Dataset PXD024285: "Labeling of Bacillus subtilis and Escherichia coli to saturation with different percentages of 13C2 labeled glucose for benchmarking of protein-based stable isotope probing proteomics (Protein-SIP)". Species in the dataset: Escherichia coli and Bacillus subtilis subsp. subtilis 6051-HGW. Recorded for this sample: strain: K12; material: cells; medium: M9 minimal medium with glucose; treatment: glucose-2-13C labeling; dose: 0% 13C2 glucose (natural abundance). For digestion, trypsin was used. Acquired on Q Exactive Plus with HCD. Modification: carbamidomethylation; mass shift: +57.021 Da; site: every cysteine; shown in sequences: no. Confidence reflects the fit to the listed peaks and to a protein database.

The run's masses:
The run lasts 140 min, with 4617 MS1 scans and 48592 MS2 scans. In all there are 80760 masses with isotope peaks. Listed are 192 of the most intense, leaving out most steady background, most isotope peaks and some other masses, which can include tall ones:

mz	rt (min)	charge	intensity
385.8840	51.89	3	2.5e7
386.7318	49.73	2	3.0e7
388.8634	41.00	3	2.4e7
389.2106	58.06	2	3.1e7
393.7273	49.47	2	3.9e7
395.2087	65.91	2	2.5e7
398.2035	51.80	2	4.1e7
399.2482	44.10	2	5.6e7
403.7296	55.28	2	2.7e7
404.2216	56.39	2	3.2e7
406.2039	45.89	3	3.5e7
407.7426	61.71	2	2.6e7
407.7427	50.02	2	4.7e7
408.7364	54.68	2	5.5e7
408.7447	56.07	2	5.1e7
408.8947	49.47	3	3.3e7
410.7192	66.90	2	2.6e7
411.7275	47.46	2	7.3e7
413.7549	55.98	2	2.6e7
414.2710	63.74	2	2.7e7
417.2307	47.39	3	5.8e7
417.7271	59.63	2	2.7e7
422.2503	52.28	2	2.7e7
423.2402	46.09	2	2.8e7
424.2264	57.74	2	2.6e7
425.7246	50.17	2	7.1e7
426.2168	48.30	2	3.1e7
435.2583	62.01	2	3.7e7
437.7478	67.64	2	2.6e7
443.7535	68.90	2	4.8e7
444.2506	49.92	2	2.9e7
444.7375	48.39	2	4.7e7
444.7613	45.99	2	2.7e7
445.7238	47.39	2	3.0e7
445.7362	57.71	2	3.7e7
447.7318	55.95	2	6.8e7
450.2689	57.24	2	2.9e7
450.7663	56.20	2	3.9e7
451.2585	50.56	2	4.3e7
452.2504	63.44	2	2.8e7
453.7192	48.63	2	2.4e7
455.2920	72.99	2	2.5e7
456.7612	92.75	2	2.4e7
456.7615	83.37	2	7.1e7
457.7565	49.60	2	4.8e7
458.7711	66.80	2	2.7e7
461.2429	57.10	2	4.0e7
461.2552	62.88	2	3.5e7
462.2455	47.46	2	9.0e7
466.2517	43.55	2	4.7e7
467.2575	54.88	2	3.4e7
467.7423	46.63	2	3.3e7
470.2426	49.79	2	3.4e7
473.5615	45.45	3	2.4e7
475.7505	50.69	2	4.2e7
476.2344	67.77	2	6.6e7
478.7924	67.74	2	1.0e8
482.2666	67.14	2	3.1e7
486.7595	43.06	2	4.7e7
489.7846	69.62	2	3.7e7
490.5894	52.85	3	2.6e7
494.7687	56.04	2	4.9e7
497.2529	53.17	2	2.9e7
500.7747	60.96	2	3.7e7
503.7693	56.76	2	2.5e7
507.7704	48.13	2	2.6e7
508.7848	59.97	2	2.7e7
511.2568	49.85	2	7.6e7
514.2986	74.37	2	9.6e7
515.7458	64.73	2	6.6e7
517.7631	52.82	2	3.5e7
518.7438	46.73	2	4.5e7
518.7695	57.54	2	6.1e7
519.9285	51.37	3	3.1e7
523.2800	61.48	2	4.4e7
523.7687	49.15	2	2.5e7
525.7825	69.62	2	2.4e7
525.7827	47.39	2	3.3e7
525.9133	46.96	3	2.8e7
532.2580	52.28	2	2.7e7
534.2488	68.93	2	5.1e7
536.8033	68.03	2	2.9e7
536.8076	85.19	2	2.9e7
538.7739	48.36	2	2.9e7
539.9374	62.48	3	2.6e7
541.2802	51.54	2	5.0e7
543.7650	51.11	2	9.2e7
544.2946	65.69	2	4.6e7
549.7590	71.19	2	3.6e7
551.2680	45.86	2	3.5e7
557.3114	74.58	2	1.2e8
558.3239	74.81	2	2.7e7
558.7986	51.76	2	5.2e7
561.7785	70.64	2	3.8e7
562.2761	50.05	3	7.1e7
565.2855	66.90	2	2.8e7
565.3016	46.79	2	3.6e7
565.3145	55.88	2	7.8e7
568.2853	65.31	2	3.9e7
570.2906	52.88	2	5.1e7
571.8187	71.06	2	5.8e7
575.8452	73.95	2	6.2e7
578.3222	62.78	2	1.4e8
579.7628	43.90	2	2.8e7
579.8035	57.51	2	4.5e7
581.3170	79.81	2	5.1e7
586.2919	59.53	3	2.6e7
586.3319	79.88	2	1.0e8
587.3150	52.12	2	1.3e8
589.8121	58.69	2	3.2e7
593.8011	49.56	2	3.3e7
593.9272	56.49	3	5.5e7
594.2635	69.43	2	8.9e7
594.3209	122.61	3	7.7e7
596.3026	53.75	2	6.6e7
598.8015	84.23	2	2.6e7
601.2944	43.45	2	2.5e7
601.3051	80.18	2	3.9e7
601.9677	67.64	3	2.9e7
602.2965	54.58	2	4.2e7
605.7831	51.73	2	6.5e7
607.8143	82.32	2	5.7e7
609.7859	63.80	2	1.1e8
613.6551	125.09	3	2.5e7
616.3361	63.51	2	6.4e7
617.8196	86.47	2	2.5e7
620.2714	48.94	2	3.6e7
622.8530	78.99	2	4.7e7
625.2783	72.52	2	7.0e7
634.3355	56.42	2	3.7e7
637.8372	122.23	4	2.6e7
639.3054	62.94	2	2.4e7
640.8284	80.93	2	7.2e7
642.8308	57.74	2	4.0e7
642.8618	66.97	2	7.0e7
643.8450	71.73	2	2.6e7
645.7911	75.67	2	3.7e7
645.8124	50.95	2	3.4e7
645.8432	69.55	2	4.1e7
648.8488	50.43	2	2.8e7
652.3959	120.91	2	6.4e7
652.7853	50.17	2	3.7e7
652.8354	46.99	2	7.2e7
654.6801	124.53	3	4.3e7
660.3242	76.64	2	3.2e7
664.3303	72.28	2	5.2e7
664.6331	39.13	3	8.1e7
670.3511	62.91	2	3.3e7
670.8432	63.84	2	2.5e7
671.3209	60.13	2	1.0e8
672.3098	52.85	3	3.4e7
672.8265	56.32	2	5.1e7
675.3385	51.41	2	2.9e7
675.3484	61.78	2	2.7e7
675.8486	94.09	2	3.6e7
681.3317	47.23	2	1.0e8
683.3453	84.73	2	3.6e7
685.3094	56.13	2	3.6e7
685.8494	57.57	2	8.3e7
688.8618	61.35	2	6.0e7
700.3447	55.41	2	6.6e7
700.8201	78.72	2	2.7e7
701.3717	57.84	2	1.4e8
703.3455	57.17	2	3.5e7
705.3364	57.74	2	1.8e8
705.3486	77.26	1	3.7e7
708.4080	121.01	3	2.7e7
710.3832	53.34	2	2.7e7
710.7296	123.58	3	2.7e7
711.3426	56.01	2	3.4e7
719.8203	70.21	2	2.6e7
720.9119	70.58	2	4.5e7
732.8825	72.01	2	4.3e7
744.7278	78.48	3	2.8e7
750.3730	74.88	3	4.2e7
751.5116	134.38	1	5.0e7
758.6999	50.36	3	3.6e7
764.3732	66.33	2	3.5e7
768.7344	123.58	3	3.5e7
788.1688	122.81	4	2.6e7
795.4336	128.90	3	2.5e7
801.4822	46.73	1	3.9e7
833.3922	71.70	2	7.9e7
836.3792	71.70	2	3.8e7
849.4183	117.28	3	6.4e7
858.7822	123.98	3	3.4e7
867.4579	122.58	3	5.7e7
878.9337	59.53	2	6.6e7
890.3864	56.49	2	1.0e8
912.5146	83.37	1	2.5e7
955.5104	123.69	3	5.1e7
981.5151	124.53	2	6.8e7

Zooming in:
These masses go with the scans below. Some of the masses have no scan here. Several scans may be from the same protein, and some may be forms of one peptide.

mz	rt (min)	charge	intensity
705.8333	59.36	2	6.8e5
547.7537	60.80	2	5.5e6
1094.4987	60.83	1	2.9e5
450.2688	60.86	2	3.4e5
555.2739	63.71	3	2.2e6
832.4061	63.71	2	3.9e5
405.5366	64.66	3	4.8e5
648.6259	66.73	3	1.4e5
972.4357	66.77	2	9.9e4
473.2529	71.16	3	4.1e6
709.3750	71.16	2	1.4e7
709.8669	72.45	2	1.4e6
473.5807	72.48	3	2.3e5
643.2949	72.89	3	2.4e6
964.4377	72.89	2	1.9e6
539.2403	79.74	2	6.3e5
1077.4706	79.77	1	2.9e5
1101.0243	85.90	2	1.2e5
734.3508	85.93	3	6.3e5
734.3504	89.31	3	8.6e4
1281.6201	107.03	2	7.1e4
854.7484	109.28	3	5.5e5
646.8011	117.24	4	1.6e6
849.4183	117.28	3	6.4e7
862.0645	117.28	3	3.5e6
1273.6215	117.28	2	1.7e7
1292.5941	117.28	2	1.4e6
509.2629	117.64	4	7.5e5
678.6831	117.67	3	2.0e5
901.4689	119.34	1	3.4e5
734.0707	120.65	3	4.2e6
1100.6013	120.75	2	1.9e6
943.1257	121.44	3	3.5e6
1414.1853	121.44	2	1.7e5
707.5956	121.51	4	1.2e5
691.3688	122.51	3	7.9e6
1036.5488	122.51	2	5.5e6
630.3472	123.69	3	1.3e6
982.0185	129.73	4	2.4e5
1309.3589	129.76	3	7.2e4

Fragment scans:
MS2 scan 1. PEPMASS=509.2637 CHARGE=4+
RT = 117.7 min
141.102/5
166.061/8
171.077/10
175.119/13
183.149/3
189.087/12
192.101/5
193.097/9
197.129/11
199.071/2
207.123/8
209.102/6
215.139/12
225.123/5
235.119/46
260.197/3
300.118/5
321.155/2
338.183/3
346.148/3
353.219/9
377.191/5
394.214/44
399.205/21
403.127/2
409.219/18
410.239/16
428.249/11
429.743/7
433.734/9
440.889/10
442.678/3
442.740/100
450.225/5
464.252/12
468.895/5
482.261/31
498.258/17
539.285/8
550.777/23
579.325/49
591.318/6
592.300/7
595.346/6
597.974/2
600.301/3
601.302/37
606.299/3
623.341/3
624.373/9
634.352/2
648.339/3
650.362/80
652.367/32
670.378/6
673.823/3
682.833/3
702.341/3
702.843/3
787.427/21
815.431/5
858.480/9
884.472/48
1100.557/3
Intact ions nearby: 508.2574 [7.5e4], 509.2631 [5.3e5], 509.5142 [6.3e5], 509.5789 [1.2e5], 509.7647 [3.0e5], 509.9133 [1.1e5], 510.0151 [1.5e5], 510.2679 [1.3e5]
Ions assigned: 175.119 y1, 338.183 y2, 409.219 y3, 579.325 y5, 650.362 y6, 787.427 y7, 394.214 y7^2, 884.472 y8, 442.740 y8^2, 1100.557 y10, 550.777 y10^2, 601.302 y11^2, 682.833 y12^2, 597.974 y16^3, 670.378 b6, 321.155 y2-17, 498.258 y9-18^2, 592.300 y11-18^2, 673.823 y12-18^2, 702.341 y13-18^2, 225.123 b2-18, 353.219 b3-18, 482.261 b4-18, 595.346 b5-18, 652.367 b6-18, 815.431 b7-18, 215.139 a2, 171.077 int(TS-18), 189.087 int(TS), 207.123 int(PH-28), 209.102 int(HA), 235.119 int(PH), 377.191 int(PHAA), 428.249 int(KELG), 702.843 y13-18^2 iso1
ID: ELKELGYTSEPHAAVAYR
Match probability: 99%
Alternatives: none found
Source protein: Threonine synthase (thrC, P00934)

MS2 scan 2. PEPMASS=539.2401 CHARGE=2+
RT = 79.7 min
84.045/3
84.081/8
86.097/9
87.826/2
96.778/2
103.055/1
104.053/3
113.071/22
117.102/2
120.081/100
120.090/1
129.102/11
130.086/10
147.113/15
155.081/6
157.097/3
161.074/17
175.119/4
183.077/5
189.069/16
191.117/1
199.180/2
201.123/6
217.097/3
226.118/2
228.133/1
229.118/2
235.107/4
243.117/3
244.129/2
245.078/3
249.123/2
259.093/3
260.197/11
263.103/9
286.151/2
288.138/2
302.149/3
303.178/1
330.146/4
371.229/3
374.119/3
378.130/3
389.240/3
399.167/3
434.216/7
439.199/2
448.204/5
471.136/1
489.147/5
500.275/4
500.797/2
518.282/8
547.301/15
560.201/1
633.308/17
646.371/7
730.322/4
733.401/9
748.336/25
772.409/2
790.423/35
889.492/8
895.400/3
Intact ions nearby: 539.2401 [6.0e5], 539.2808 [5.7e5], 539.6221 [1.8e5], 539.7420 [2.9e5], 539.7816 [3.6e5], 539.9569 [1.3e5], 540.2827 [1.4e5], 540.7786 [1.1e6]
Ions assigned: 147.113 y1, 260.197 y2, 389.240 y3, 518.282 y4, 633.308 y5, 748.336 y6, 895.400 y7, 448.204 y7^2, 183.077 b2, 330.146 b3, 560.201 b5, 129.102 y1-18, 130.086 y1-17, 371.229 y3-18, 500.275 y4-18, 730.322 y6-18, 439.199 y7-18^2, 84.045 a1, 155.081 a2, 302.149 a3, 235.107 int(FD-28), 245.078 int(DE), 259.093 int(EE), 263.103 int(FD), 374.119 int(DEE), 378.130 int(FDD), 489.147 int(DDEE), 84.081 K-17 immonium, 86.097 L/I immonium, 120.081 F immonium
ID: [-17.0265]-QAFDDEELK
Match probability: 99%
Alternatives: none found
Source protein: Threonine synthase (thrC, P00934)
Apparently also in the isolation window: GMVGSVLMQR, charge 2, m/z 539.28; its peaks: 175.119 y1, 189.069 b2, 288.138 b3, 303.178 y2, 434.216 y3, 547.301 y4, 646.371 y5, 733.401 y6, 790.423 y7, 889.492 y8

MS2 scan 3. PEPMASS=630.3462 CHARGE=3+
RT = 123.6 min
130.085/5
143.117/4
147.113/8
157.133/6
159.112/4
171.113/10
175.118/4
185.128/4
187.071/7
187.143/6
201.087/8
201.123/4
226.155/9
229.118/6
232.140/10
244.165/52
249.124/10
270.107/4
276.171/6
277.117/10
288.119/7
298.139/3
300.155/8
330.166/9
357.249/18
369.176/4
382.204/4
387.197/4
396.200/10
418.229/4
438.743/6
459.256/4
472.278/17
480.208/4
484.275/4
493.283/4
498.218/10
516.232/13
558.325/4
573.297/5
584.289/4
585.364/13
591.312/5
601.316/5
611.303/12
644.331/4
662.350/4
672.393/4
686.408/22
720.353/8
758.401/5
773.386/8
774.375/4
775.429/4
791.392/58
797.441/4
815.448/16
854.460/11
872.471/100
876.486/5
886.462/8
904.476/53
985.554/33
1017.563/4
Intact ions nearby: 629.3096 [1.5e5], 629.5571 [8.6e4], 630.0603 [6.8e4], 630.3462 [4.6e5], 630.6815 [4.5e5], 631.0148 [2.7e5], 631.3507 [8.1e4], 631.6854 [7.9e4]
Ions assigned: 147.113 y1, 244.165 y2, 357.249 y3, 472.278 y4, 585.364 y5, 686.408 y6, 815.448 y7, 872.471 y8, 985.554 y9, 493.283 y9^2, 276.171 b2, 591.312 b5, 720.353 b6, 791.392 b7, 396.200 b7^2, 904.476 b8, 1017.563 b9, 130.085 y1-17, 226.155 y2-18, 797.441 y7-18, 854.460 y8-18, 484.275 y9-18^2, 573.297 b5-18, 773.386 b7-18, 886.462 b8-18, 644.331 b12-17^2, 876.486 a8, 143.117 int(LG-28), 157.133 int(AI-28), 171.113 int(LG), 185.128 int(AI), 187.071 int(GE), 201.087 int(EA), 201.123 int(VE-28), 229.118 int(VE), 270.107 int(GET-18), 288.119 int(GET), 300.155 int(VEA), 330.166 int(TLD)
ID: FKESVEAILGETLDLPK
Match probability: 99%
Alternatives: none found
Source protein: Threonine synthase (thrC, P00934)

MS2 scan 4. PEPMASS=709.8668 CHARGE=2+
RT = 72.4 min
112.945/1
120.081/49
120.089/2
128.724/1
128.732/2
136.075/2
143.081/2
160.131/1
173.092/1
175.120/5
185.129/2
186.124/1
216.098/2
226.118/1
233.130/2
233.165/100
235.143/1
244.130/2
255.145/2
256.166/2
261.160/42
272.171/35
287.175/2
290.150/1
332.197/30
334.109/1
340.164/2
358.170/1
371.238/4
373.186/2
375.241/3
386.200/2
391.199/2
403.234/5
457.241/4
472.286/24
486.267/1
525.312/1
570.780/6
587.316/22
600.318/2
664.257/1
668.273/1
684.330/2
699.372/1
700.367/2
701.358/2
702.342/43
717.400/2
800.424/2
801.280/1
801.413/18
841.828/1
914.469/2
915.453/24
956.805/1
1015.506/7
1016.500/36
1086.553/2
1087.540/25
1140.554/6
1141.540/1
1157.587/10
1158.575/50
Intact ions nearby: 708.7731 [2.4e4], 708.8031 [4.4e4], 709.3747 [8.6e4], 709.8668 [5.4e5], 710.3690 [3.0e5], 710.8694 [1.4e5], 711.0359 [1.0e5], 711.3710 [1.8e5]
Ions assigned: 175.120 y1, 272.171 y2, 371.238 y3, 472.286 y4, 587.316 y5, 702.342 y6, 801.413 y7, 915.453 y8, 1016.500 y9, 1087.540 y10, 1158.575 y11, 261.160 b2, 332.197 b3, 403.234 b4, 717.400 b7, 255.145 y2-17, 684.330 y6-18, 1140.554 y11-18, 1141.540 y11-17, 570.780 y11-18^2, 486.267 b5-18, 600.318 b6-18, 700.367 b7-17, 233.165 a2, 375.241 a4, 701.358 p-17^2, 143.081 int(AA), 173.092 int(AT), 185.129 int(IA), 216.098 int(TN), 226.118 int(AAT-18), 244.130 int(AAT), 256.166 int(IAA), 358.170 int(AATN), 386.200 int(ATNV), 120.081 F immonium
ID: FIAATNVN[+0.9840]DTVPR
Match probability: 99%
Alternatives: none found
Source protein: Threonine synthase (thrC, P00934)

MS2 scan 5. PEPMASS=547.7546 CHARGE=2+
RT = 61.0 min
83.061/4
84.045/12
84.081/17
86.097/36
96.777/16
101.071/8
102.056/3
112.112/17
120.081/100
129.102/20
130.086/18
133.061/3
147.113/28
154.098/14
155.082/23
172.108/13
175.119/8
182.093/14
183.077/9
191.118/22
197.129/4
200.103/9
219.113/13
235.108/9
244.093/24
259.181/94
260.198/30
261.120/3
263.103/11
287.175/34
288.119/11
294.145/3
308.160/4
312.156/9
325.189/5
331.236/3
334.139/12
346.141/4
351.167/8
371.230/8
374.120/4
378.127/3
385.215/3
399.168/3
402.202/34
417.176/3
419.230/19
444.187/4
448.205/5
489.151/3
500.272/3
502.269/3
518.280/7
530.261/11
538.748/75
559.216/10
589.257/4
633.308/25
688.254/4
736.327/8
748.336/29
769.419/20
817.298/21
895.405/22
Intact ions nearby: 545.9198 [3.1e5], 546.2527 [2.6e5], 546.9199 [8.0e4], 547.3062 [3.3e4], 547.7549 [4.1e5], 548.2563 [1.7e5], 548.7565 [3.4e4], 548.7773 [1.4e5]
Against scan 2, this peptide measures about 17.03 Da heavier. Shared peaks include scan 2's y1, y2, y4, y5, y6, y7 and y7^2. Shifted by that mass: scan 2's b2 to 200.103.
Ions assigned: 147.113 y1, 260.198 y2, 518.280 y4, 633.308 y5, 748.336 y6, 895.405 y7, 448.205 y7^2, 200.103 b2, 129.102 y1-18, 130.086 y1-17, 371.230 y3-18, 500.272 y4-18, 182.093 b2-18, 183.077 b2-17, 444.187 b4-18, 559.216 b5-18, 688.254 b6-18, 817.298 b7-18, 101.071 a1, 172.108 a2, 538.748 p-18^2, 191.118 int(AF-28), 219.113 int(AF), 235.108 int(FD-28), 263.103 int(FD), 334.139 int(AFD), 374.120 int(DEE), 378.127 int(FDD), 84.045 E-18 immonium, 84.081 K-17 immonium, 86.097 L/I immonium, 102.056 E immonium, 120.081 F immonium
ID: QAFDDEELK
Match probability: 99%
Alternatives: none found
Source protein: Threonine synthase (thrC, P00934)

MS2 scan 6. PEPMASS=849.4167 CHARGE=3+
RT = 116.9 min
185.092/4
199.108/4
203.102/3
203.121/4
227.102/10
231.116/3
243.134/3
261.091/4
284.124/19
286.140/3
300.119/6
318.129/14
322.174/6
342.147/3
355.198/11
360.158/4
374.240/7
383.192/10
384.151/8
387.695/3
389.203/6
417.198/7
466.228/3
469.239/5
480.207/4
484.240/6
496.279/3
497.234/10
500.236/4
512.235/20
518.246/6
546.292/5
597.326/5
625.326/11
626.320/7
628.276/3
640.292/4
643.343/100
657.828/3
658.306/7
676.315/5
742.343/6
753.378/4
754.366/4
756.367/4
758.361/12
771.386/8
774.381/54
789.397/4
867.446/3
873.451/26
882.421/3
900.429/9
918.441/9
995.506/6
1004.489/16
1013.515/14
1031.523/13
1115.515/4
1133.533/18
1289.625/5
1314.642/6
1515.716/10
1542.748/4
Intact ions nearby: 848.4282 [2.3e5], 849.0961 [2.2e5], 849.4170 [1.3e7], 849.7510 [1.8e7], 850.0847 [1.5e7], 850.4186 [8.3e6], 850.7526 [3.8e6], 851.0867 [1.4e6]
Ions assigned: 374.240 y3, 546.292 y5, 643.343 y6, 322.174 y6^2, 774.381 y7, 387.695 y7^2, 873.451 y8, 1004.489 y9, 1133.533 y10, 1289.625 y12, 1515.716 y14, 758.361 y14^2, 203.102 b2, 318.129 b3, 417.198 b4, 518.246 b5, 676.315 b7, 789.397 b8, 918.441 b9, 1031.523 b10, 1314.642 b13, 1542.748 b15, 625.326 y6-18, 626.320 y6-17, 756.367 y7-18, 1115.515 y10-18, 185.092 b2-18, 300.119 b3-18, 500.236 b5-18, 658.306 b7-18, 771.386 b8-18, 900.429 b9-18, 1013.515 b10-18, 389.203 a4, 199.108 int(PE-28), 203.121 int(MV-28), 227.102 int(PE), 231.116 int(MV), 243.134 int(IE), 261.091 int(EM), 284.124 int(PEG), 286.140 int(EGV), 342.147 int(VEM-18), 360.158 int(VEM), 383.192 int(PEGV), 384.151 int(PGDN), 497.234 int(PGDNI), 512.235 int(PEGVE)
ID: TTDVTGTIELPEGVEMVMPGDNIK
Match probability: 99%
Alternatives: none found
Source protein: Elongation factor Tu (tufA, P0A6N3)

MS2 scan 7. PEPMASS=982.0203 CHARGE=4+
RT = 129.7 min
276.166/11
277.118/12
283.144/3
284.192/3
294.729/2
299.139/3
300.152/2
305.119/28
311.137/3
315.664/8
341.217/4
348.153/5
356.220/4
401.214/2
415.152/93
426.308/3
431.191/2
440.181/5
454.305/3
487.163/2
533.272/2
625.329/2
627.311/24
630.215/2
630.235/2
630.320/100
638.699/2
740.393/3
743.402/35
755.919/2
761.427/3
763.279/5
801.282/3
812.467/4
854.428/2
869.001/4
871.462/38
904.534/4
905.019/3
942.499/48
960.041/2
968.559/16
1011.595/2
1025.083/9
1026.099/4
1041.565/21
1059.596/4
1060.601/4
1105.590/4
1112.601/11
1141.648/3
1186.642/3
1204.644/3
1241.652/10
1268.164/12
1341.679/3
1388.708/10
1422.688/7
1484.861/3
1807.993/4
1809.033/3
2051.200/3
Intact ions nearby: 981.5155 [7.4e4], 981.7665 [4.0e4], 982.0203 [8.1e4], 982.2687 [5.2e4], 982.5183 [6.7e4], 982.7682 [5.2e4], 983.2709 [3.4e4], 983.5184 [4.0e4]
Ions assigned: 276.166 y2, 533.272 y4, 630.320 y5, 315.664 y5^2, 743.402 y6, 871.462 y7, 942.499 y8, 1041.565 y9, 1112.601 y10, 1241.652 y11, 1388.708 y12, 284.192 b3, 341.217 b4, 454.305 b5, 755.919 b15^2, 812.467 b16^2, 869.001 b17^2, 904.534 b18^2, 968.559 b19^2, 1025.083 b20^2, 1186.642 b22^2, 1268.164 b23^2, 854.428 y7-17, 960.041 b19-17^2, 426.308 a5, 277.118 int(FE), 283.144 int(YF-28), 311.137 int(YF), 348.153 int(FEA), 440.181 int(YFE), 487.163 int(CYY)
ID: VALGLNSANSINISRLLAQICYYFEAVAQLPQETR as its M+2 isotope
Match probability: 99%
Alternatives: none found
Source protein: Threonine synthase (thrC, P00934)

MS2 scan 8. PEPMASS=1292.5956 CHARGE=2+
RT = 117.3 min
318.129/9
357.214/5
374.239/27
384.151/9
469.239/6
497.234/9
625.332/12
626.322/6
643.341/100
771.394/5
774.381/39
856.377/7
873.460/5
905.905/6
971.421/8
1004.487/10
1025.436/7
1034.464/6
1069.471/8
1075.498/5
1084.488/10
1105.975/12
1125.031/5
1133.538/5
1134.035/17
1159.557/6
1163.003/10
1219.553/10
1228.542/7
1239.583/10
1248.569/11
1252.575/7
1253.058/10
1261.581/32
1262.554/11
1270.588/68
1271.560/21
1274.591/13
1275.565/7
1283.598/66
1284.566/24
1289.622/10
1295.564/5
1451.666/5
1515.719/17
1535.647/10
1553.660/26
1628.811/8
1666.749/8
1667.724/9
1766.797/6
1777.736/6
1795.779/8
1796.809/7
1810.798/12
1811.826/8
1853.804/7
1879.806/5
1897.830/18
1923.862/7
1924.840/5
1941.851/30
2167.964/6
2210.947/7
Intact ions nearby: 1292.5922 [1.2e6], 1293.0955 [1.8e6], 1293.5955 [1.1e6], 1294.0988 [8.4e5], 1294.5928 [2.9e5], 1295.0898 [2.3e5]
Against scan 6, the neutral mass is about 37.95 Da heavier. Shared peaks include scan 6's y3, y6, y7, y8, y9, y10, y12 and y14. Shifted by that mass: scan 6's b10 to 1069.471.
Ions assigned: 374.239 y3, 643.341 y6, 774.381 y7, 873.460 y8, 1004.487 y9, 1133.538 y10, 1289.622 y12, 1515.719 y14, 1628.811 y15, 1795.779 y16, 1084.488 y20^2, 1134.035 y21^2, 318.129 b3, 1069.471 b10, 1295.564 b12, 1451.666 b14, 1810.798 b17, 1941.851 b18, 2210.947 b21, 357.214 y3-17, 625.332 y6-18, 626.322 y6-17, 1075.498 y20-18^2, 1125.031 y21-18^2, 771.394 b8-18, 1283.598 p-18^2, 384.151 int(PGDN), 497.234 int(PGDNI)
ID: TTDVTGTIELPEGVEMVMPGDNIK + a calcium ion in place of two protons (+37.947 Da) (site open)
Match probability: 90%
Alternatives: none found
Source protein: Elongation factor Tu (tufA, P0A6N3)

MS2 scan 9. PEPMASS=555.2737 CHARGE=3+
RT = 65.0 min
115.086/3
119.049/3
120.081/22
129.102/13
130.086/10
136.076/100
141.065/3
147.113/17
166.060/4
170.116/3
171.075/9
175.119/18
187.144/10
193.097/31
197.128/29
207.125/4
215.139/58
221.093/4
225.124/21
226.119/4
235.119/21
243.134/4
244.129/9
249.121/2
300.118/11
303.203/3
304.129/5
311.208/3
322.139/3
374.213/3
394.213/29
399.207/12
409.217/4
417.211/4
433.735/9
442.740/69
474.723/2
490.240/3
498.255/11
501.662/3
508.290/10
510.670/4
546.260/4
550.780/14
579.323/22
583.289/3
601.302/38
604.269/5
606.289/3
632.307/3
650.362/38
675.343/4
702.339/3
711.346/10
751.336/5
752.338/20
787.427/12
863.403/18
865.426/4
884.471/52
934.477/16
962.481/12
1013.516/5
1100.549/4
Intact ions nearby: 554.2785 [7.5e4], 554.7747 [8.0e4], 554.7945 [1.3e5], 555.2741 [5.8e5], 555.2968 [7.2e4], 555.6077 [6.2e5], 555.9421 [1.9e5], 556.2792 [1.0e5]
Compared with scan 1, this peptide measures about 370.23 Da lighter. Recurring here: scan 1's y6, y7, y7^2, y8, y8^2, y10, y10^2 and y11^2.
Ions assigned: 175.119 y1, 409.217 y3, 508.290 y4, 579.323 y5, 650.362 y6, 787.427 y7, 394.213 y7^2, 884.471 y8, 442.740 y8^2, 1013.516 y9, 1100.549 y10, 550.780 y10^2, 601.302 y11^2, 711.346 y13^2, 243.134 b2, 498.255 y9-18^2, 702.339 y13-18^2, 225.124 b2-18, 546.260 b5-18, 215.139 a2, 193.097 int(GY-28), 207.125 int(PH-28), 221.093 int(GY), 235.119 int(PH), 304.129 int(GYT-18), 322.139 int(GYT), 136.076 Y immonium
ID: ELGYTSEPHAAVAYR
Match probability: 99%
Alternatives: none found
Source protein: Threonine synthase (thrC, P00934)

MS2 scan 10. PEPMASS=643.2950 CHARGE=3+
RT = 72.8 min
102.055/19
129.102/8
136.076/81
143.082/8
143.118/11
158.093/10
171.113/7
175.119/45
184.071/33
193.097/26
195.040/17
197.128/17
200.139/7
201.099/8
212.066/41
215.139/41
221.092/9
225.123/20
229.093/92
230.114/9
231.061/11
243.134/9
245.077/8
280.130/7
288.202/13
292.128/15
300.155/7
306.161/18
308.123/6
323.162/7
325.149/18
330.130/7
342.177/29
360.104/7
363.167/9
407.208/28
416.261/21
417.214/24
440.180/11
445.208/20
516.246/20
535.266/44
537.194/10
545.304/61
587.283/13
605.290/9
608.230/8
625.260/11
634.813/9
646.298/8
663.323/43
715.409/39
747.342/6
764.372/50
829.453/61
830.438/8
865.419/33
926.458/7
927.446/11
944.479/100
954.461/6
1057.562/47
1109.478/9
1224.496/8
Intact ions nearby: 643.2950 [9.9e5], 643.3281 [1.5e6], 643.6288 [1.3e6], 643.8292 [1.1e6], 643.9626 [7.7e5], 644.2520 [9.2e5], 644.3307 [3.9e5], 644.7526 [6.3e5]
Ions assigned: 175.119 y1, 306.161 y2, 407.208 y3, 535.266 y4, 663.323 y5, 764.372 y6, 865.419 y7, 1109.478 y9, 243.134 b2, 300.155 b3, 605.290 b6, 158.093 y1-17, 646.298 y5-17, 323.162 y5-18^2, 747.342 y6-17, 225.123 b2-18, 445.208 b4-18, 516.246 b5-18, 587.283 b6-18, 102.055 a1, 215.139 a2, 292.128 int(GYA), 330.130 int(VDD), 360.104 int(DDE), 363.167 int(GYAA), 136.076 Y immonium
ID: ELGYAAVDDETTQQTMR
Match probability: 99%
Alternatives: none found
Source protein: Threonine synthase (thrC, P00934)
Apparently also in the isolation window: NNLDNAVEQLR, charge 2, m/z 643.33; its peaks: 229.093 b2, 288.202 y2, 342.177 b3, 416.261 y3, 545.304 y4, 715.409 y6, 829.453 y7, 944.479 y8, 1057.562 y9

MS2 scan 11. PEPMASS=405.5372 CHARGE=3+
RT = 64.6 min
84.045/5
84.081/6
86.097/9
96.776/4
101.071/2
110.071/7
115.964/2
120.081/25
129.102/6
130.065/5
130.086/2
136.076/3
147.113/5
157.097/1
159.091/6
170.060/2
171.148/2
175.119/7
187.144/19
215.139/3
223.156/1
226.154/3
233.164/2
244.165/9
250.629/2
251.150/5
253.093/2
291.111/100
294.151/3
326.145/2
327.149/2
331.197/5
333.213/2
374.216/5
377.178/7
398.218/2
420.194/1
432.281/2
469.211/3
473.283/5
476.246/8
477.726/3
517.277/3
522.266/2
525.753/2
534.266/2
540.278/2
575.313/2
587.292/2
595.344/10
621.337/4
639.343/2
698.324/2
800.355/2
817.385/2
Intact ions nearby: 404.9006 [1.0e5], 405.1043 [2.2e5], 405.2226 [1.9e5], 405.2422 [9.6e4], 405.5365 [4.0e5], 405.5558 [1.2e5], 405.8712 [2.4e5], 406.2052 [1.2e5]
Ions assigned: 147.113 y1, 244.165 y2, 331.197 y3, 517.277 y4, 817.385 y7, 477.726 y8^2, 534.266 y9^2, 398.218 b3, 698.324 b6, 129.102 y1-18, 130.086 y1-17, 226.154 y2-18, 157.097 y3-18^2, 250.629 y4-17^2, 800.355 y7-17, 469.211 y8-17^2, 233.164 a2, 84.045 Q-17 immonium, 84.081 K-17 immonium, 86.097 L/I immonium, 101.071 Q immonium, 110.071 H immonium, 120.081 F immonium, 159.091 W immonium
ID: FLHDGQWSPK
Match probability: 99%
Alternatives: none found
Source protein: Threonine synthase (thrC, P00934)

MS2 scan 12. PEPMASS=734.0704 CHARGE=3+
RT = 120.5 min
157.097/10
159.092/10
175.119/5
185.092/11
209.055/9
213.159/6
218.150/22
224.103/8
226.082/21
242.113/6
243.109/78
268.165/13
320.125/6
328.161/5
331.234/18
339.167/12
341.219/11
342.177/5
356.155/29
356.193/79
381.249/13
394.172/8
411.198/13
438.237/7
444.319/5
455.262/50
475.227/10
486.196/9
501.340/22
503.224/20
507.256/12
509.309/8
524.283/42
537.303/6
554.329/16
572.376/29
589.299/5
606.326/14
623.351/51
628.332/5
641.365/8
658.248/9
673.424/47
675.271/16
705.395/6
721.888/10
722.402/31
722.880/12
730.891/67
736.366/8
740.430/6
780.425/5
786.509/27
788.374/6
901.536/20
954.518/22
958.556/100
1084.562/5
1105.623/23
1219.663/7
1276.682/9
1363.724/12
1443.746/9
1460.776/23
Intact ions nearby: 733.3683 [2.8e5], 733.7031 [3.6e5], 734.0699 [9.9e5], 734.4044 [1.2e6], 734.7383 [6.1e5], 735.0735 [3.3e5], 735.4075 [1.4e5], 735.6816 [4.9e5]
Ions assigned: 218.150 y2, 331.234 y3, 444.319 y4, 501.340 y5, 572.376 y6, 673.424 y7, 786.509 y8, 901.536 y9, 958.556 y10, 1105.623 y11, 1219.663 y12, 1276.682 y13, 1363.724 y14, 1460.776 y15, 730.891 y15^2, 780.425 y16^2, 243.109 b2, 356.193 b3, 455.262 b4, 554.329 b5, 641.365 b6, 740.430 b7, 1443.746 y15-17, 721.888 y15-18^2, 226.082 b2-17, 339.167 b3-17, 438.237 b4-17, 537.303 b5-17, 623.351 b6-18, 157.097 int(PS-28), 185.092 int(PS), 213.159 int(LV), 224.103 int(PSG-18), 242.113 int(PSG), 320.125 int(FGD), 341.219 int(QLV), 356.155 int(PSGN), 503.224 int(PSGNF)
ID: NQLVVSVPSGNFGDLTAGLLAK
Match probability: 99%
Alternatives: none found
Source protein: Threonine synthase (thrC, P00934)

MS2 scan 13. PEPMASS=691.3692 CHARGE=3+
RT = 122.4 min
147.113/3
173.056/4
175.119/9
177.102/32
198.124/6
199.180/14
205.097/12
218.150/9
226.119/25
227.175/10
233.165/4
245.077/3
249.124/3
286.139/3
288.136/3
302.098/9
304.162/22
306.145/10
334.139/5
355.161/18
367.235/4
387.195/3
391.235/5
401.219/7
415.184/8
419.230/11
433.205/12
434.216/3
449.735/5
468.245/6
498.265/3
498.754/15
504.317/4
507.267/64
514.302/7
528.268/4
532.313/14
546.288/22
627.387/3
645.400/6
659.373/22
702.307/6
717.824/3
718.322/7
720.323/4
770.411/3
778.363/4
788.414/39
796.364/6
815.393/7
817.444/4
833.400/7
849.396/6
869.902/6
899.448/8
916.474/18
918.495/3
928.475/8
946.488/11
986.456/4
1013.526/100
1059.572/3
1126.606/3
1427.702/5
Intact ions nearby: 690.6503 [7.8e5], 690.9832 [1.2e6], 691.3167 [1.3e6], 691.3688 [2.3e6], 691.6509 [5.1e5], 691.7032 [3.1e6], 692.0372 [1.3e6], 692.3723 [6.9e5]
Ions assigned: 175.119 y1, 304.162 y2, 433.205 y3, 546.288 y4, 659.373 y5, 788.414 y6, 916.474 y7, 1013.526 y8, 507.267 y8^2, 1126.606 y9, 1427.702 y12, 227.175 b2, 532.313 b5, 645.400 b6, 817.444 b8, 946.488 b9, 1059.572 b10, 770.411 y6-18, 899.448 y7-17, 449.735 y7-18^2, 498.265 y8-18^2, 498.754 y8-17^2, 367.235 b4-18, 514.302 b5-18, 627.387 b6-18, 928.475 b9-18, 199.180 a2, 504.317 a5, 918.495 a9, 173.056 int(GD), 198.124 int(PQ-28), 226.119 int(PQ), 245.077 int(DE), 286.139 int(IGD), 288.136 int(SAF-18), 302.098 int(GDE), 306.145 int(SAF), 355.161 int(PQE), 415.184 int(IGDE), 419.230 int(LSAF), 468.245 int(EIPQ)
ID: ILSAFIGDEIPQEILEER
Match probability: 99%
Alternatives: none found
Source protein: Threonine synthase (thrC, P00934)

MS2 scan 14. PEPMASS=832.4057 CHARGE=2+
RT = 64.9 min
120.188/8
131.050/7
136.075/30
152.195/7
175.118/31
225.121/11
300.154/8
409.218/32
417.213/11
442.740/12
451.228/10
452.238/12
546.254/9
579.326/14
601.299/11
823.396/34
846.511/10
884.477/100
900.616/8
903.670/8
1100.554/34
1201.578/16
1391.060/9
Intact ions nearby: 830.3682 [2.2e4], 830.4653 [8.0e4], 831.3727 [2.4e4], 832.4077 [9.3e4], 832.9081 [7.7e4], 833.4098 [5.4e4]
Same neutral mass as scan 9, at another charge and at about the same time. Shared peaks include scan 9's y1, y3, y5, y8, y8^2, y10 and y11^2.
Ions assigned: 175.118 y1, 409.218 y3, 579.326 y5, 884.477 y8, 442.740 y8^2, 1100.554 y10, 1201.578 y11, 601.299 y11^2, 300.154 b3, 225.121 b2-18, 546.254 b5-18, 823.396 p-18^2, 136.075 Y immonium
ID: ELGYTSEPHAAVAYR
Match probability: 99%
Alternatives: none found
Source protein: Threonine synthase (thrC, P00934)

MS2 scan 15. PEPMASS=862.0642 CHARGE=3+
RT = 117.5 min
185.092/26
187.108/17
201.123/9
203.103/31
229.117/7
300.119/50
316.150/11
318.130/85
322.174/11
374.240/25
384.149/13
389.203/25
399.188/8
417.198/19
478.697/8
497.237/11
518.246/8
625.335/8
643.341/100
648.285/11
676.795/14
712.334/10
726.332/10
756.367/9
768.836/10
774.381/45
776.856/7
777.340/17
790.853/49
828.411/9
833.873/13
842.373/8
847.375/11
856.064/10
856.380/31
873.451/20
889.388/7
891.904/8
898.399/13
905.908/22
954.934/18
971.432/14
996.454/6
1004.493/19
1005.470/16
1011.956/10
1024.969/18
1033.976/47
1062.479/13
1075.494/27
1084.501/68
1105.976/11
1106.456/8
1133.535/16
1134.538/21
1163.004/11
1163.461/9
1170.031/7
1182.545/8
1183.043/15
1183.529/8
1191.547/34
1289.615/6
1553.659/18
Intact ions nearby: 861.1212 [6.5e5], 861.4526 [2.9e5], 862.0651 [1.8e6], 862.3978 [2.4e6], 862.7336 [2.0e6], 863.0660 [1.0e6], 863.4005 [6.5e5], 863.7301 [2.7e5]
The same neutral mass and time as scan 8, whose y3, y6, y7, y8, y9, y10, y12 and y20^2 recur. So this is probably the same peptide, although on its own this scan gives no match.
Ions assigned: -
ID: no reliable match

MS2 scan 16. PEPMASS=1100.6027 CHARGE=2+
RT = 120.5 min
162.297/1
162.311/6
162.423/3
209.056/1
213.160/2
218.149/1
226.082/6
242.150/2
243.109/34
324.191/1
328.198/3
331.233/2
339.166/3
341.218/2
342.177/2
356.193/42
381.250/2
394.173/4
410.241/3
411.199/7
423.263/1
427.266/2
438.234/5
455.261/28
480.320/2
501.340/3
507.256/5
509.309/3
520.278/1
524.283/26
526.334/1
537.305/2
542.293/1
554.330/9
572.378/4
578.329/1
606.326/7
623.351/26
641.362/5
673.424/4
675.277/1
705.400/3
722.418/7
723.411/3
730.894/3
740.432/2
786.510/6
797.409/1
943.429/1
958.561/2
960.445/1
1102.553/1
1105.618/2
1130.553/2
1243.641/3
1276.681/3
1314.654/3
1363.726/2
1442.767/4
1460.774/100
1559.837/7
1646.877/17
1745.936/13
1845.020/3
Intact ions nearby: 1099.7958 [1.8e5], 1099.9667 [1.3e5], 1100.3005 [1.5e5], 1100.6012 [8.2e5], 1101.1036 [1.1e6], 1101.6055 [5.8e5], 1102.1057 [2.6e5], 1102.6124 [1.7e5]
Same neutral mass as scan 12, at another charge and at about the same time. Shared peaks include that scan's y7, y8, y10, y11, y13, y14, y15 and y15^2.
Ions assigned: 218.149 y2, 331.233 y3, 501.340 y5, 572.378 y6, 673.424 y7, 786.510 y8, 958.561 y10, 1105.618 y11, 1276.681 y13, 1363.726 y14, 1460.774 y15, 730.894 y15^2, 1559.837 y16, 1646.877 y17, 1745.936 y18, 1845.020 y19, 243.109 b2, 356.193 b3, 455.261 b4, 554.330 b5, 641.362 b6, 740.432 b7, 1442.767 y15-18, 226.082 b2-17, 339.166 b3-17, 438.234 b4-17, 537.305 b5-17, 623.351 b6-18, 722.418 b7-18, 723.411 b7-17, 328.198 a3, 427.266 a4, 526.334 a5, 213.160 int(LV), 242.150 int(QL), 341.218 int(QLV)
ID: NQLVVSVPSGNFGDLTAGLLAK
Match probability: 99%
Alternatives: none found
Source protein: Threonine synthase (thrC, P00934)

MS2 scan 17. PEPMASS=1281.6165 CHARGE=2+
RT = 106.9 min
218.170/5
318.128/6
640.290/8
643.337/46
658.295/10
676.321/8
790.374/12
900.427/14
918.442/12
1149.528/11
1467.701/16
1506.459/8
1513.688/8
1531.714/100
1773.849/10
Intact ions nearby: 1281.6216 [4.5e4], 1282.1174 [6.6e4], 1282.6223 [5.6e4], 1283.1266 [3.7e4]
Relative to scan 6, this peptide measures about 15.99 Da heavier. Shared peaks include that scan's b3, b7, b9 and y6. Moved by the same mass: that scan's y7 to 790.374, y10 to 1149.528, y14 to 1531.714.
Ions assigned: 643.337 y6, 790.374 y7, 1149.528 y10, 1531.714 y14, 1773.849 y16, 318.128 b3, 676.321 b7, 918.442 b9, 1513.688 y14-18, 658.295 b7-18, 900.427 b9-18
ID: TTDVTGTIELPEGVEMVM[+15.9949]PGDNIK
Match probability: 80%
Alternatives: TTDVTGTIELPEGVEM[+15.9949]VMPGDNIK - 5%
These differ only in where the modification sits.
Source protein: Elongation factor Tu (tufA, P0A6N3)

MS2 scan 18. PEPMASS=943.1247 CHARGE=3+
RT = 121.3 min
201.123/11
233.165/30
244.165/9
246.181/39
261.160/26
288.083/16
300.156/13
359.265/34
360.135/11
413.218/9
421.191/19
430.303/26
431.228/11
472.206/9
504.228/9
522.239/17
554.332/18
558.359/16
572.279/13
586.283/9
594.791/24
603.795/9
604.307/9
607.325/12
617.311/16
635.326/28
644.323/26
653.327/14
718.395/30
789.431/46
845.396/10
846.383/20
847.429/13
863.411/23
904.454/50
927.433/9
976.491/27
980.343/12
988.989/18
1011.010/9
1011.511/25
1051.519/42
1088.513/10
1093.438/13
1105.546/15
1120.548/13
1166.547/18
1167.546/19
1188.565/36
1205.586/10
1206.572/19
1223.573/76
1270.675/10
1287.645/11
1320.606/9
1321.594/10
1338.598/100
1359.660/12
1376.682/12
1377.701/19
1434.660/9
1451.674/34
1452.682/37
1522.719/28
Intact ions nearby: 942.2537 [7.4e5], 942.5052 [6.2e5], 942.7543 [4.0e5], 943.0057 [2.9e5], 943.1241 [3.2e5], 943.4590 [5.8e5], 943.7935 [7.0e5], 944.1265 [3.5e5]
Ions assigned: 246.181 y2, 359.265 y3, 430.303 y4, 558.359 y5, 718.395 y6, 789.431 y7, 904.454 y8, 1051.519 y9, 1166.547 y10, 1223.573 y11, 1338.598 y12, 1451.674 y13, 1522.719 y14, 261.160 b2, 421.191 b3, 522.239 b4, 635.326 b5, 863.411 b8, 976.491 b9, 1105.546 b10, 1206.572 b11, 1376.682 b13, 1320.606 y12-18, 1434.660 y13-17, 504.228 b4-18, 617.311 b5-18, 845.396 b8-18, 846.383 b8-17, 1088.513 b10-17, 1188.565 b11-18, 1287.645 b12-18, 1359.660 b13-17, 233.165 a2, 607.325 a5, 201.123 int(TV), 288.083 int(DGD), 300.156 int(AID), 360.135 int(ACQ), 1167.546 y10 iso1, 1452.682 y13 iso1
ID: LFCTLGGNIETVAIDGDFDACQALVK
Match probability: 99%
Alternatives: none found
Source protein: Threonine synthase (thrC, P00934)

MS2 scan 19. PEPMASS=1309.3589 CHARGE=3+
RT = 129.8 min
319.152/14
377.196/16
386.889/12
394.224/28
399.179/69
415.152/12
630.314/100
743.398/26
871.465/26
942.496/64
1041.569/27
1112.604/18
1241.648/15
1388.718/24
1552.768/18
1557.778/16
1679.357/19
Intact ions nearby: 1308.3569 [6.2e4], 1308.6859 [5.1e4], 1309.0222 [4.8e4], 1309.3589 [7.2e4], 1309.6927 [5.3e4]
Ions assigned: 630.314 y5, 743.398 y6, 871.465 y7, 942.496 y8, 1041.569 y9, 1112.604 y10, 1241.648 y11, 1388.718 y12
ID: VALGLNSANSINISRLLAQICYYFEAVAQLPQETR as its M+3 isotope
Match probability: 55%
Alternatives: none found
Source protein: Threonine synthase (thrC, P00934), if the peptide is right

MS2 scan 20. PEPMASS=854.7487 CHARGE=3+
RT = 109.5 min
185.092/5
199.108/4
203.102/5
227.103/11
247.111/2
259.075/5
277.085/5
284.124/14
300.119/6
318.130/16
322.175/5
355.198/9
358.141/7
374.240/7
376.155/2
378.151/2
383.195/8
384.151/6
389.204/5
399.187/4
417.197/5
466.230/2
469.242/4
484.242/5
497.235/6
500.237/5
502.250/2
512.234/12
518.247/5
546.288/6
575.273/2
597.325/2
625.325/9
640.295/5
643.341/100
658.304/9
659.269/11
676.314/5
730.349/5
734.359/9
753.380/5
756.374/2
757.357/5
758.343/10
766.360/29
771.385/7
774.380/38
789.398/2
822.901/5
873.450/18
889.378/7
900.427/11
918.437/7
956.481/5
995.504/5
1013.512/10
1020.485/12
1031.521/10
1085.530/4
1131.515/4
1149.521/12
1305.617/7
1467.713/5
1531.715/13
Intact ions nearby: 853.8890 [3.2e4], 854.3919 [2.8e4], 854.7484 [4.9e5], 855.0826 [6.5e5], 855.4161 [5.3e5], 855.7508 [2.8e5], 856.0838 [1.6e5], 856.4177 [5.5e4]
Against scan 6, this peptide measures about 16.00 Da heavier. Recurring here: scan 6's b9, b10, y3, y5, y6, y6^2, y7 and y8. Shifted by that mass, divided by the ion's charge: that scan's y9 to 1020.485, y10 to 1149.521, y12 to 1305.617, y14 to 1531.715, y14^2 to 766.360.
Ions assigned: 374.240 y3, 546.288 y5, 643.341 y6, 322.175 y6^2, 774.380 y7, 873.450 y8, 1020.485 y9, 1149.521 y10, 1305.617 y12, 1531.715 y14, 766.360 y14^2, 822.901 y15^2, 203.102 b2, 318.130 b3, 417.197 b4, 518.247 b5, 676.314 b7, 789.398 b8, 918.437 b9, 1031.521 b10, 625.325 y6-18, 756.374 y7-18, 757.357 y7-17, 956.481 y9-64, 1085.530 y10-64, 1131.515 y10-18, 1467.713 y14-64, 734.359 y14-64^2, 185.092 b2-18, 300.119 b3-18, 399.187 b4-18, 500.237 b5-18, 658.304 b7-18, 771.385 b8-18, 900.427 b9-18, 1013.512 b10-18, 389.204 a4, 199.108 int(PE-28), 227.103 int(PE), 247.111 int(M[+15.9949]V), 259.075 int(EM[+15.9949]-18), 277.085 int(EM[+15.9949]), 284.124 int(PEG), 358.141 int(VEM[+15.9949]-18), 376.155 int(VEM[+15.9949]), 378.151 int(M[+15.9949]VM), 383.195 int(PEGV), 384.151 int(PGDN), 497.235 int(PGDNI), 512.234 int(PEGVE), 659.269 int(PEGVEM[+15.9949])
ID: TTDVTGTIELPEGVEM[+15.9949]VMPGDNIK
Match probability: 99%
Alternatives: none found
Source protein: Elongation factor Tu (tufA, P0A6N3)

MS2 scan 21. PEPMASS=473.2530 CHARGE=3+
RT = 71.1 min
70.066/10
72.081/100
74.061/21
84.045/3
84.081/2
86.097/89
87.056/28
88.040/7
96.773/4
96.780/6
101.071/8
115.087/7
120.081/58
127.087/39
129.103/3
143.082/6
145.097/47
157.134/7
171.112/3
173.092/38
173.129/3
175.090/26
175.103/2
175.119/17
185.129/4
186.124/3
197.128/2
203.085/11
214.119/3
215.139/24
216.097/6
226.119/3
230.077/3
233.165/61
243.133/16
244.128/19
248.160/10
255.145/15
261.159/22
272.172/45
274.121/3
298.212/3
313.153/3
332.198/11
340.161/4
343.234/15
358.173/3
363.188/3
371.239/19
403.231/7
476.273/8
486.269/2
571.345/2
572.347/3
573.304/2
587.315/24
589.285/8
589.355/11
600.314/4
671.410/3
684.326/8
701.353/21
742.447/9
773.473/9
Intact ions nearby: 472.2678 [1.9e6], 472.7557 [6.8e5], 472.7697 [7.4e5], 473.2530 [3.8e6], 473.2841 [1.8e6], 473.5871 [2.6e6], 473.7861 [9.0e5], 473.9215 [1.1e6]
Against scan 4, this peptide measures about 0.98 Da lighter. Shared peaks include scan 4's b2, b3, b4, y1, y2, y3 and y5. Shifted by that mass: that scan's y6 to 701.353.
Ions assigned: 175.119 y1, 272.172 y2, 371.239 y3, 186.124 y3^2, 587.315 y5, 701.353 y6, 261.159 b2, 332.198 b3, 403.231 b4, 255.145 y2-17, 684.326 y6-17, 486.269 b5-18, 600.314 b6-18, 233.165 a2, 115.087 int(AA-28), 143.082 int(AA), 157.134 int(IA-28), 185.129 int(IA), 197.128 int(VP), 214.119 int(NV), 216.097 int(TN), 230.077 int(ND), 358.173 int(AATN), 70.066 P immonium, 72.081 V immonium, 74.061 T immonium, 86.097 L/I immonium, 87.056 N immonium, 88.040 D immonium, 120.081 F immonium
ID: FIAATNVNDTVPR
Match probability: 99%
Alternatives: none found
Source protein: Threonine synthase (thrC, P00934)
Apparently also in the isolation window: TAAILLDTK, charge 2, m/z 473.28; its peaks: 173.092 b2, 244.128 b3, 248.160 y2, 363.188 y3, 476.273 y4, 589.355 y5, 773.473 y7

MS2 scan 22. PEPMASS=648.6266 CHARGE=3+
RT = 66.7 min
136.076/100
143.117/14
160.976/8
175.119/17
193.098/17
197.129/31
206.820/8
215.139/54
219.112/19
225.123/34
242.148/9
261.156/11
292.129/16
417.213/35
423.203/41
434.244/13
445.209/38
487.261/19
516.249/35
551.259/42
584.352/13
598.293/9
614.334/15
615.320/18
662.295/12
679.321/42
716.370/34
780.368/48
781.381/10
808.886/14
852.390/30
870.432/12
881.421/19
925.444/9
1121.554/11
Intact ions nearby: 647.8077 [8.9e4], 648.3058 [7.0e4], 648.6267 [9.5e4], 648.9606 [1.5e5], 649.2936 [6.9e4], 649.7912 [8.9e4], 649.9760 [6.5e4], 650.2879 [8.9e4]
Relative to scan 10, this peptide measures about 15.99 Da heavier. The peaks in common include scan 10's y1. Shifted by that mass: that scan's y3 to 423.203, y4 to 551.259, y5 to 679.321, y6 to 780.368, y7 to 881.421.
Ions assigned: 175.119 y1, 423.203 y3, 551.259 y4, 679.321 y5, 780.368 y6, 881.421 y7, 487.261 y4-64, 615.320 y5-64, 662.295 y5-17, 716.370 y6-64, 225.123 b2-18, 445.209 b4-18, 516.249 b5-18, 215.139 a2, 292.129 int(GYA), 136.076 Y immonium
ID: ELGYAAVDDETTQQTM[+15.9949]R
Match probability: 90%
Alternatives: none found
Source protein: Threonine synthase (thrC, P00934)

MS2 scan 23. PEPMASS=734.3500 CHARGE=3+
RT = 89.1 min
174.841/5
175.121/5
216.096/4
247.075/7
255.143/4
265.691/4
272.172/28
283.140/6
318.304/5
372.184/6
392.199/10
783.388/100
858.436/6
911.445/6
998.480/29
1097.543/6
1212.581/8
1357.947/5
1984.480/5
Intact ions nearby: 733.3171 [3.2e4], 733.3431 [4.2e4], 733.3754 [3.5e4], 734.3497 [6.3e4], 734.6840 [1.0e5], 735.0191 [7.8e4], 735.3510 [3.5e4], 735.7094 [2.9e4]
Ions assigned: 175.121 y1, 272.172 y2, 783.388 y6, 392.199 y6^2, 911.445 y7, 998.480 y8, 1097.543 y9, 1212.581 y10, 372.184 b4, 858.436 b9, 255.143 y2-17, 283.140 b3-18, 216.096 int(SQ), 247.075 int(MD)
ID: ATQATLSNAMDVSQPNNWPR
Match probability: 90%
Alternatives: none found
Source protein: Threonine synthase (thrC, P00934)

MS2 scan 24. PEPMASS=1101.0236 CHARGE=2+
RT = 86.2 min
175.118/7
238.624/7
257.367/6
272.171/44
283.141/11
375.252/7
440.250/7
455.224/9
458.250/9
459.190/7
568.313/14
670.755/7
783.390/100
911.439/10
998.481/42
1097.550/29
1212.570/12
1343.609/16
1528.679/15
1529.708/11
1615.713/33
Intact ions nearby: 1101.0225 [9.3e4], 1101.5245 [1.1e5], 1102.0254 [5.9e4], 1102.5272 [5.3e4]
Same neutral mass as scan 23, in a different charge state, but 3 min earlier. The peaks in common include that scan's y1, y2, y6, y7, y8, y9 and y10.
Ions assigned: 175.118 y1, 272.171 y2, 458.250 y3, 783.390 y6, 911.439 y7, 998.481 y8, 1097.550 y9, 1212.570 y10, 1343.609 y11, 1528.679 y13, 1615.713 y14, 283.141 b3-18, 455.224 b5-18, 568.313 b6-18
ID: ATQATLSNAMDVSQPNNWPR
Match probability: 99%
Alternatives: none found
Source protein: Threonine synthase (thrC, P00934)

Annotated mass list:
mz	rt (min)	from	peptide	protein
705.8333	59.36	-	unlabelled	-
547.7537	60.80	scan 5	QAFDDEELK	thrC
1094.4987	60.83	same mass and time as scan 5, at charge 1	QAFDDEELK	thrC
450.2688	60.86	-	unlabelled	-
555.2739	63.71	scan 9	ELGYTSEPHAAVAYR	thrC
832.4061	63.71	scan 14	ELGYTSEPHAAVAYR	thrC
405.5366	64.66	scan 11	FLHDGQWSPK	thrC
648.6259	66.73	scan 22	ELGYAAVDDETTQQTM[+15.9949]R	thrC
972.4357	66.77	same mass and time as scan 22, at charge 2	ELGYAAVDDETTQQTM[+15.9949]R	thrC
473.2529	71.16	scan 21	FIAATNVNDTVPR	thrC
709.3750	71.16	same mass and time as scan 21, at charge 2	FIAATNVNDTVPR	thrC
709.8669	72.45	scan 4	FIAATNVN[+0.9840]DTVPR	thrC
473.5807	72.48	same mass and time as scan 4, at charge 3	FIAATNVN[+0.9840]DTVPR	thrC
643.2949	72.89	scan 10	ELGYAAVDDETTQQTMR	thrC
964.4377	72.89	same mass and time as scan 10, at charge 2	ELGYAAVDDETTQQTMR	thrC
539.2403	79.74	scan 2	[-17.0265]-QAFDDEELK	thrC
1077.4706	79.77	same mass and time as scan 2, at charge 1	[-17.0265]-QAFDDEELK	thrC
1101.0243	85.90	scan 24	ATQATLSNAMDVSQPNNWPR	thrC
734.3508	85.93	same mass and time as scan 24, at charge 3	ATQATLSNAMDVSQPNNWPR	thrC
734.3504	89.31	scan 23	ATQATLSNAMDVSQPNNWPR	thrC
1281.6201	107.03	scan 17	TTDVTGTIELPEGVEMVM[+15.9949]PGDNIK (site uncertain)	tufA
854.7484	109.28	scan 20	TTDVTGTIELPEGVEM[+15.9949]VMPGDNIK	tufA
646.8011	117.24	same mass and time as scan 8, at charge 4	TTDVTGTIELPEGVEMVMPGDNIK plus a calcium ion in place of two protons (+37.947 Da), site not determined	tufA
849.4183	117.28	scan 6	TTDVTGTIELPEGVEMVMPGDNIK	tufA
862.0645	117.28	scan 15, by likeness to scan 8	TTDVTGTIELPEGVEMVMPGDNIK, carrying a calcium ion in place of two protons (+37.947 Da) at an undetermined site	tufA
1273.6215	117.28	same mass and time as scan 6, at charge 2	TTDVTGTIELPEGVEMVMPGDNIK	tufA
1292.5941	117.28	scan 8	TTDVTGTIELPEGVEMVMPGDNIK with a calcium ion in place of two protons (+37.947 Da); the site is not settled	tufA
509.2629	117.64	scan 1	ELKELGYTSEPHAAVAYR	thrC
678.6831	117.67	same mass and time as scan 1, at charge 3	ELKELGYTSEPHAAVAYR	thrC
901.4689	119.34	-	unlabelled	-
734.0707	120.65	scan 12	NQLVVSVPSGNFGDLTAGLLAK	thrC
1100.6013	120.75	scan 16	NQLVVSVPSGNFGDLTAGLLAK	thrC
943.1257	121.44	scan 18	LFCTLGGNIETVAIDGDFDACQALVK	thrC
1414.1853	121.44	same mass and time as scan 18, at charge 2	LFCTLGGNIETVAIDGDFDACQALVK	thrC
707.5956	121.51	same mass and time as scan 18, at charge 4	LFCTLGGNIETVAIDGDFDACQALVK	thrC
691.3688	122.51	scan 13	ILSAFIGDEIPQEILEER	thrC
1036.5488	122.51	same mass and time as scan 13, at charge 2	ILSAFIGDEIPQEILEER	thrC
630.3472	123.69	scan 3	FKESVEAILGETLDLPK	thrC
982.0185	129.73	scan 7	VALGLNSANSINISRLLAQICYYFEAVAQLPQETR as its M+2 isotope	thrC
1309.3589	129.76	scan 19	VALGLNSANSINISRLLAQICYYFEAVAQLPQETR as its M+3 isotope (uncertain)	thrC, if the peptide is right

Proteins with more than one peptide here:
- Scans 1, 2, 3, 4, 5, 7, 9, 10, 11, 12, 13, 14, 16, 18, 21, 22, 23 and 24: 12 peptides of Threonine synthase (thrC, P00934). These scans cover residues 58-75, 169-260, 269-311, 325-359 and 382-398 of its 428 residues. Scan 19 may belong here too.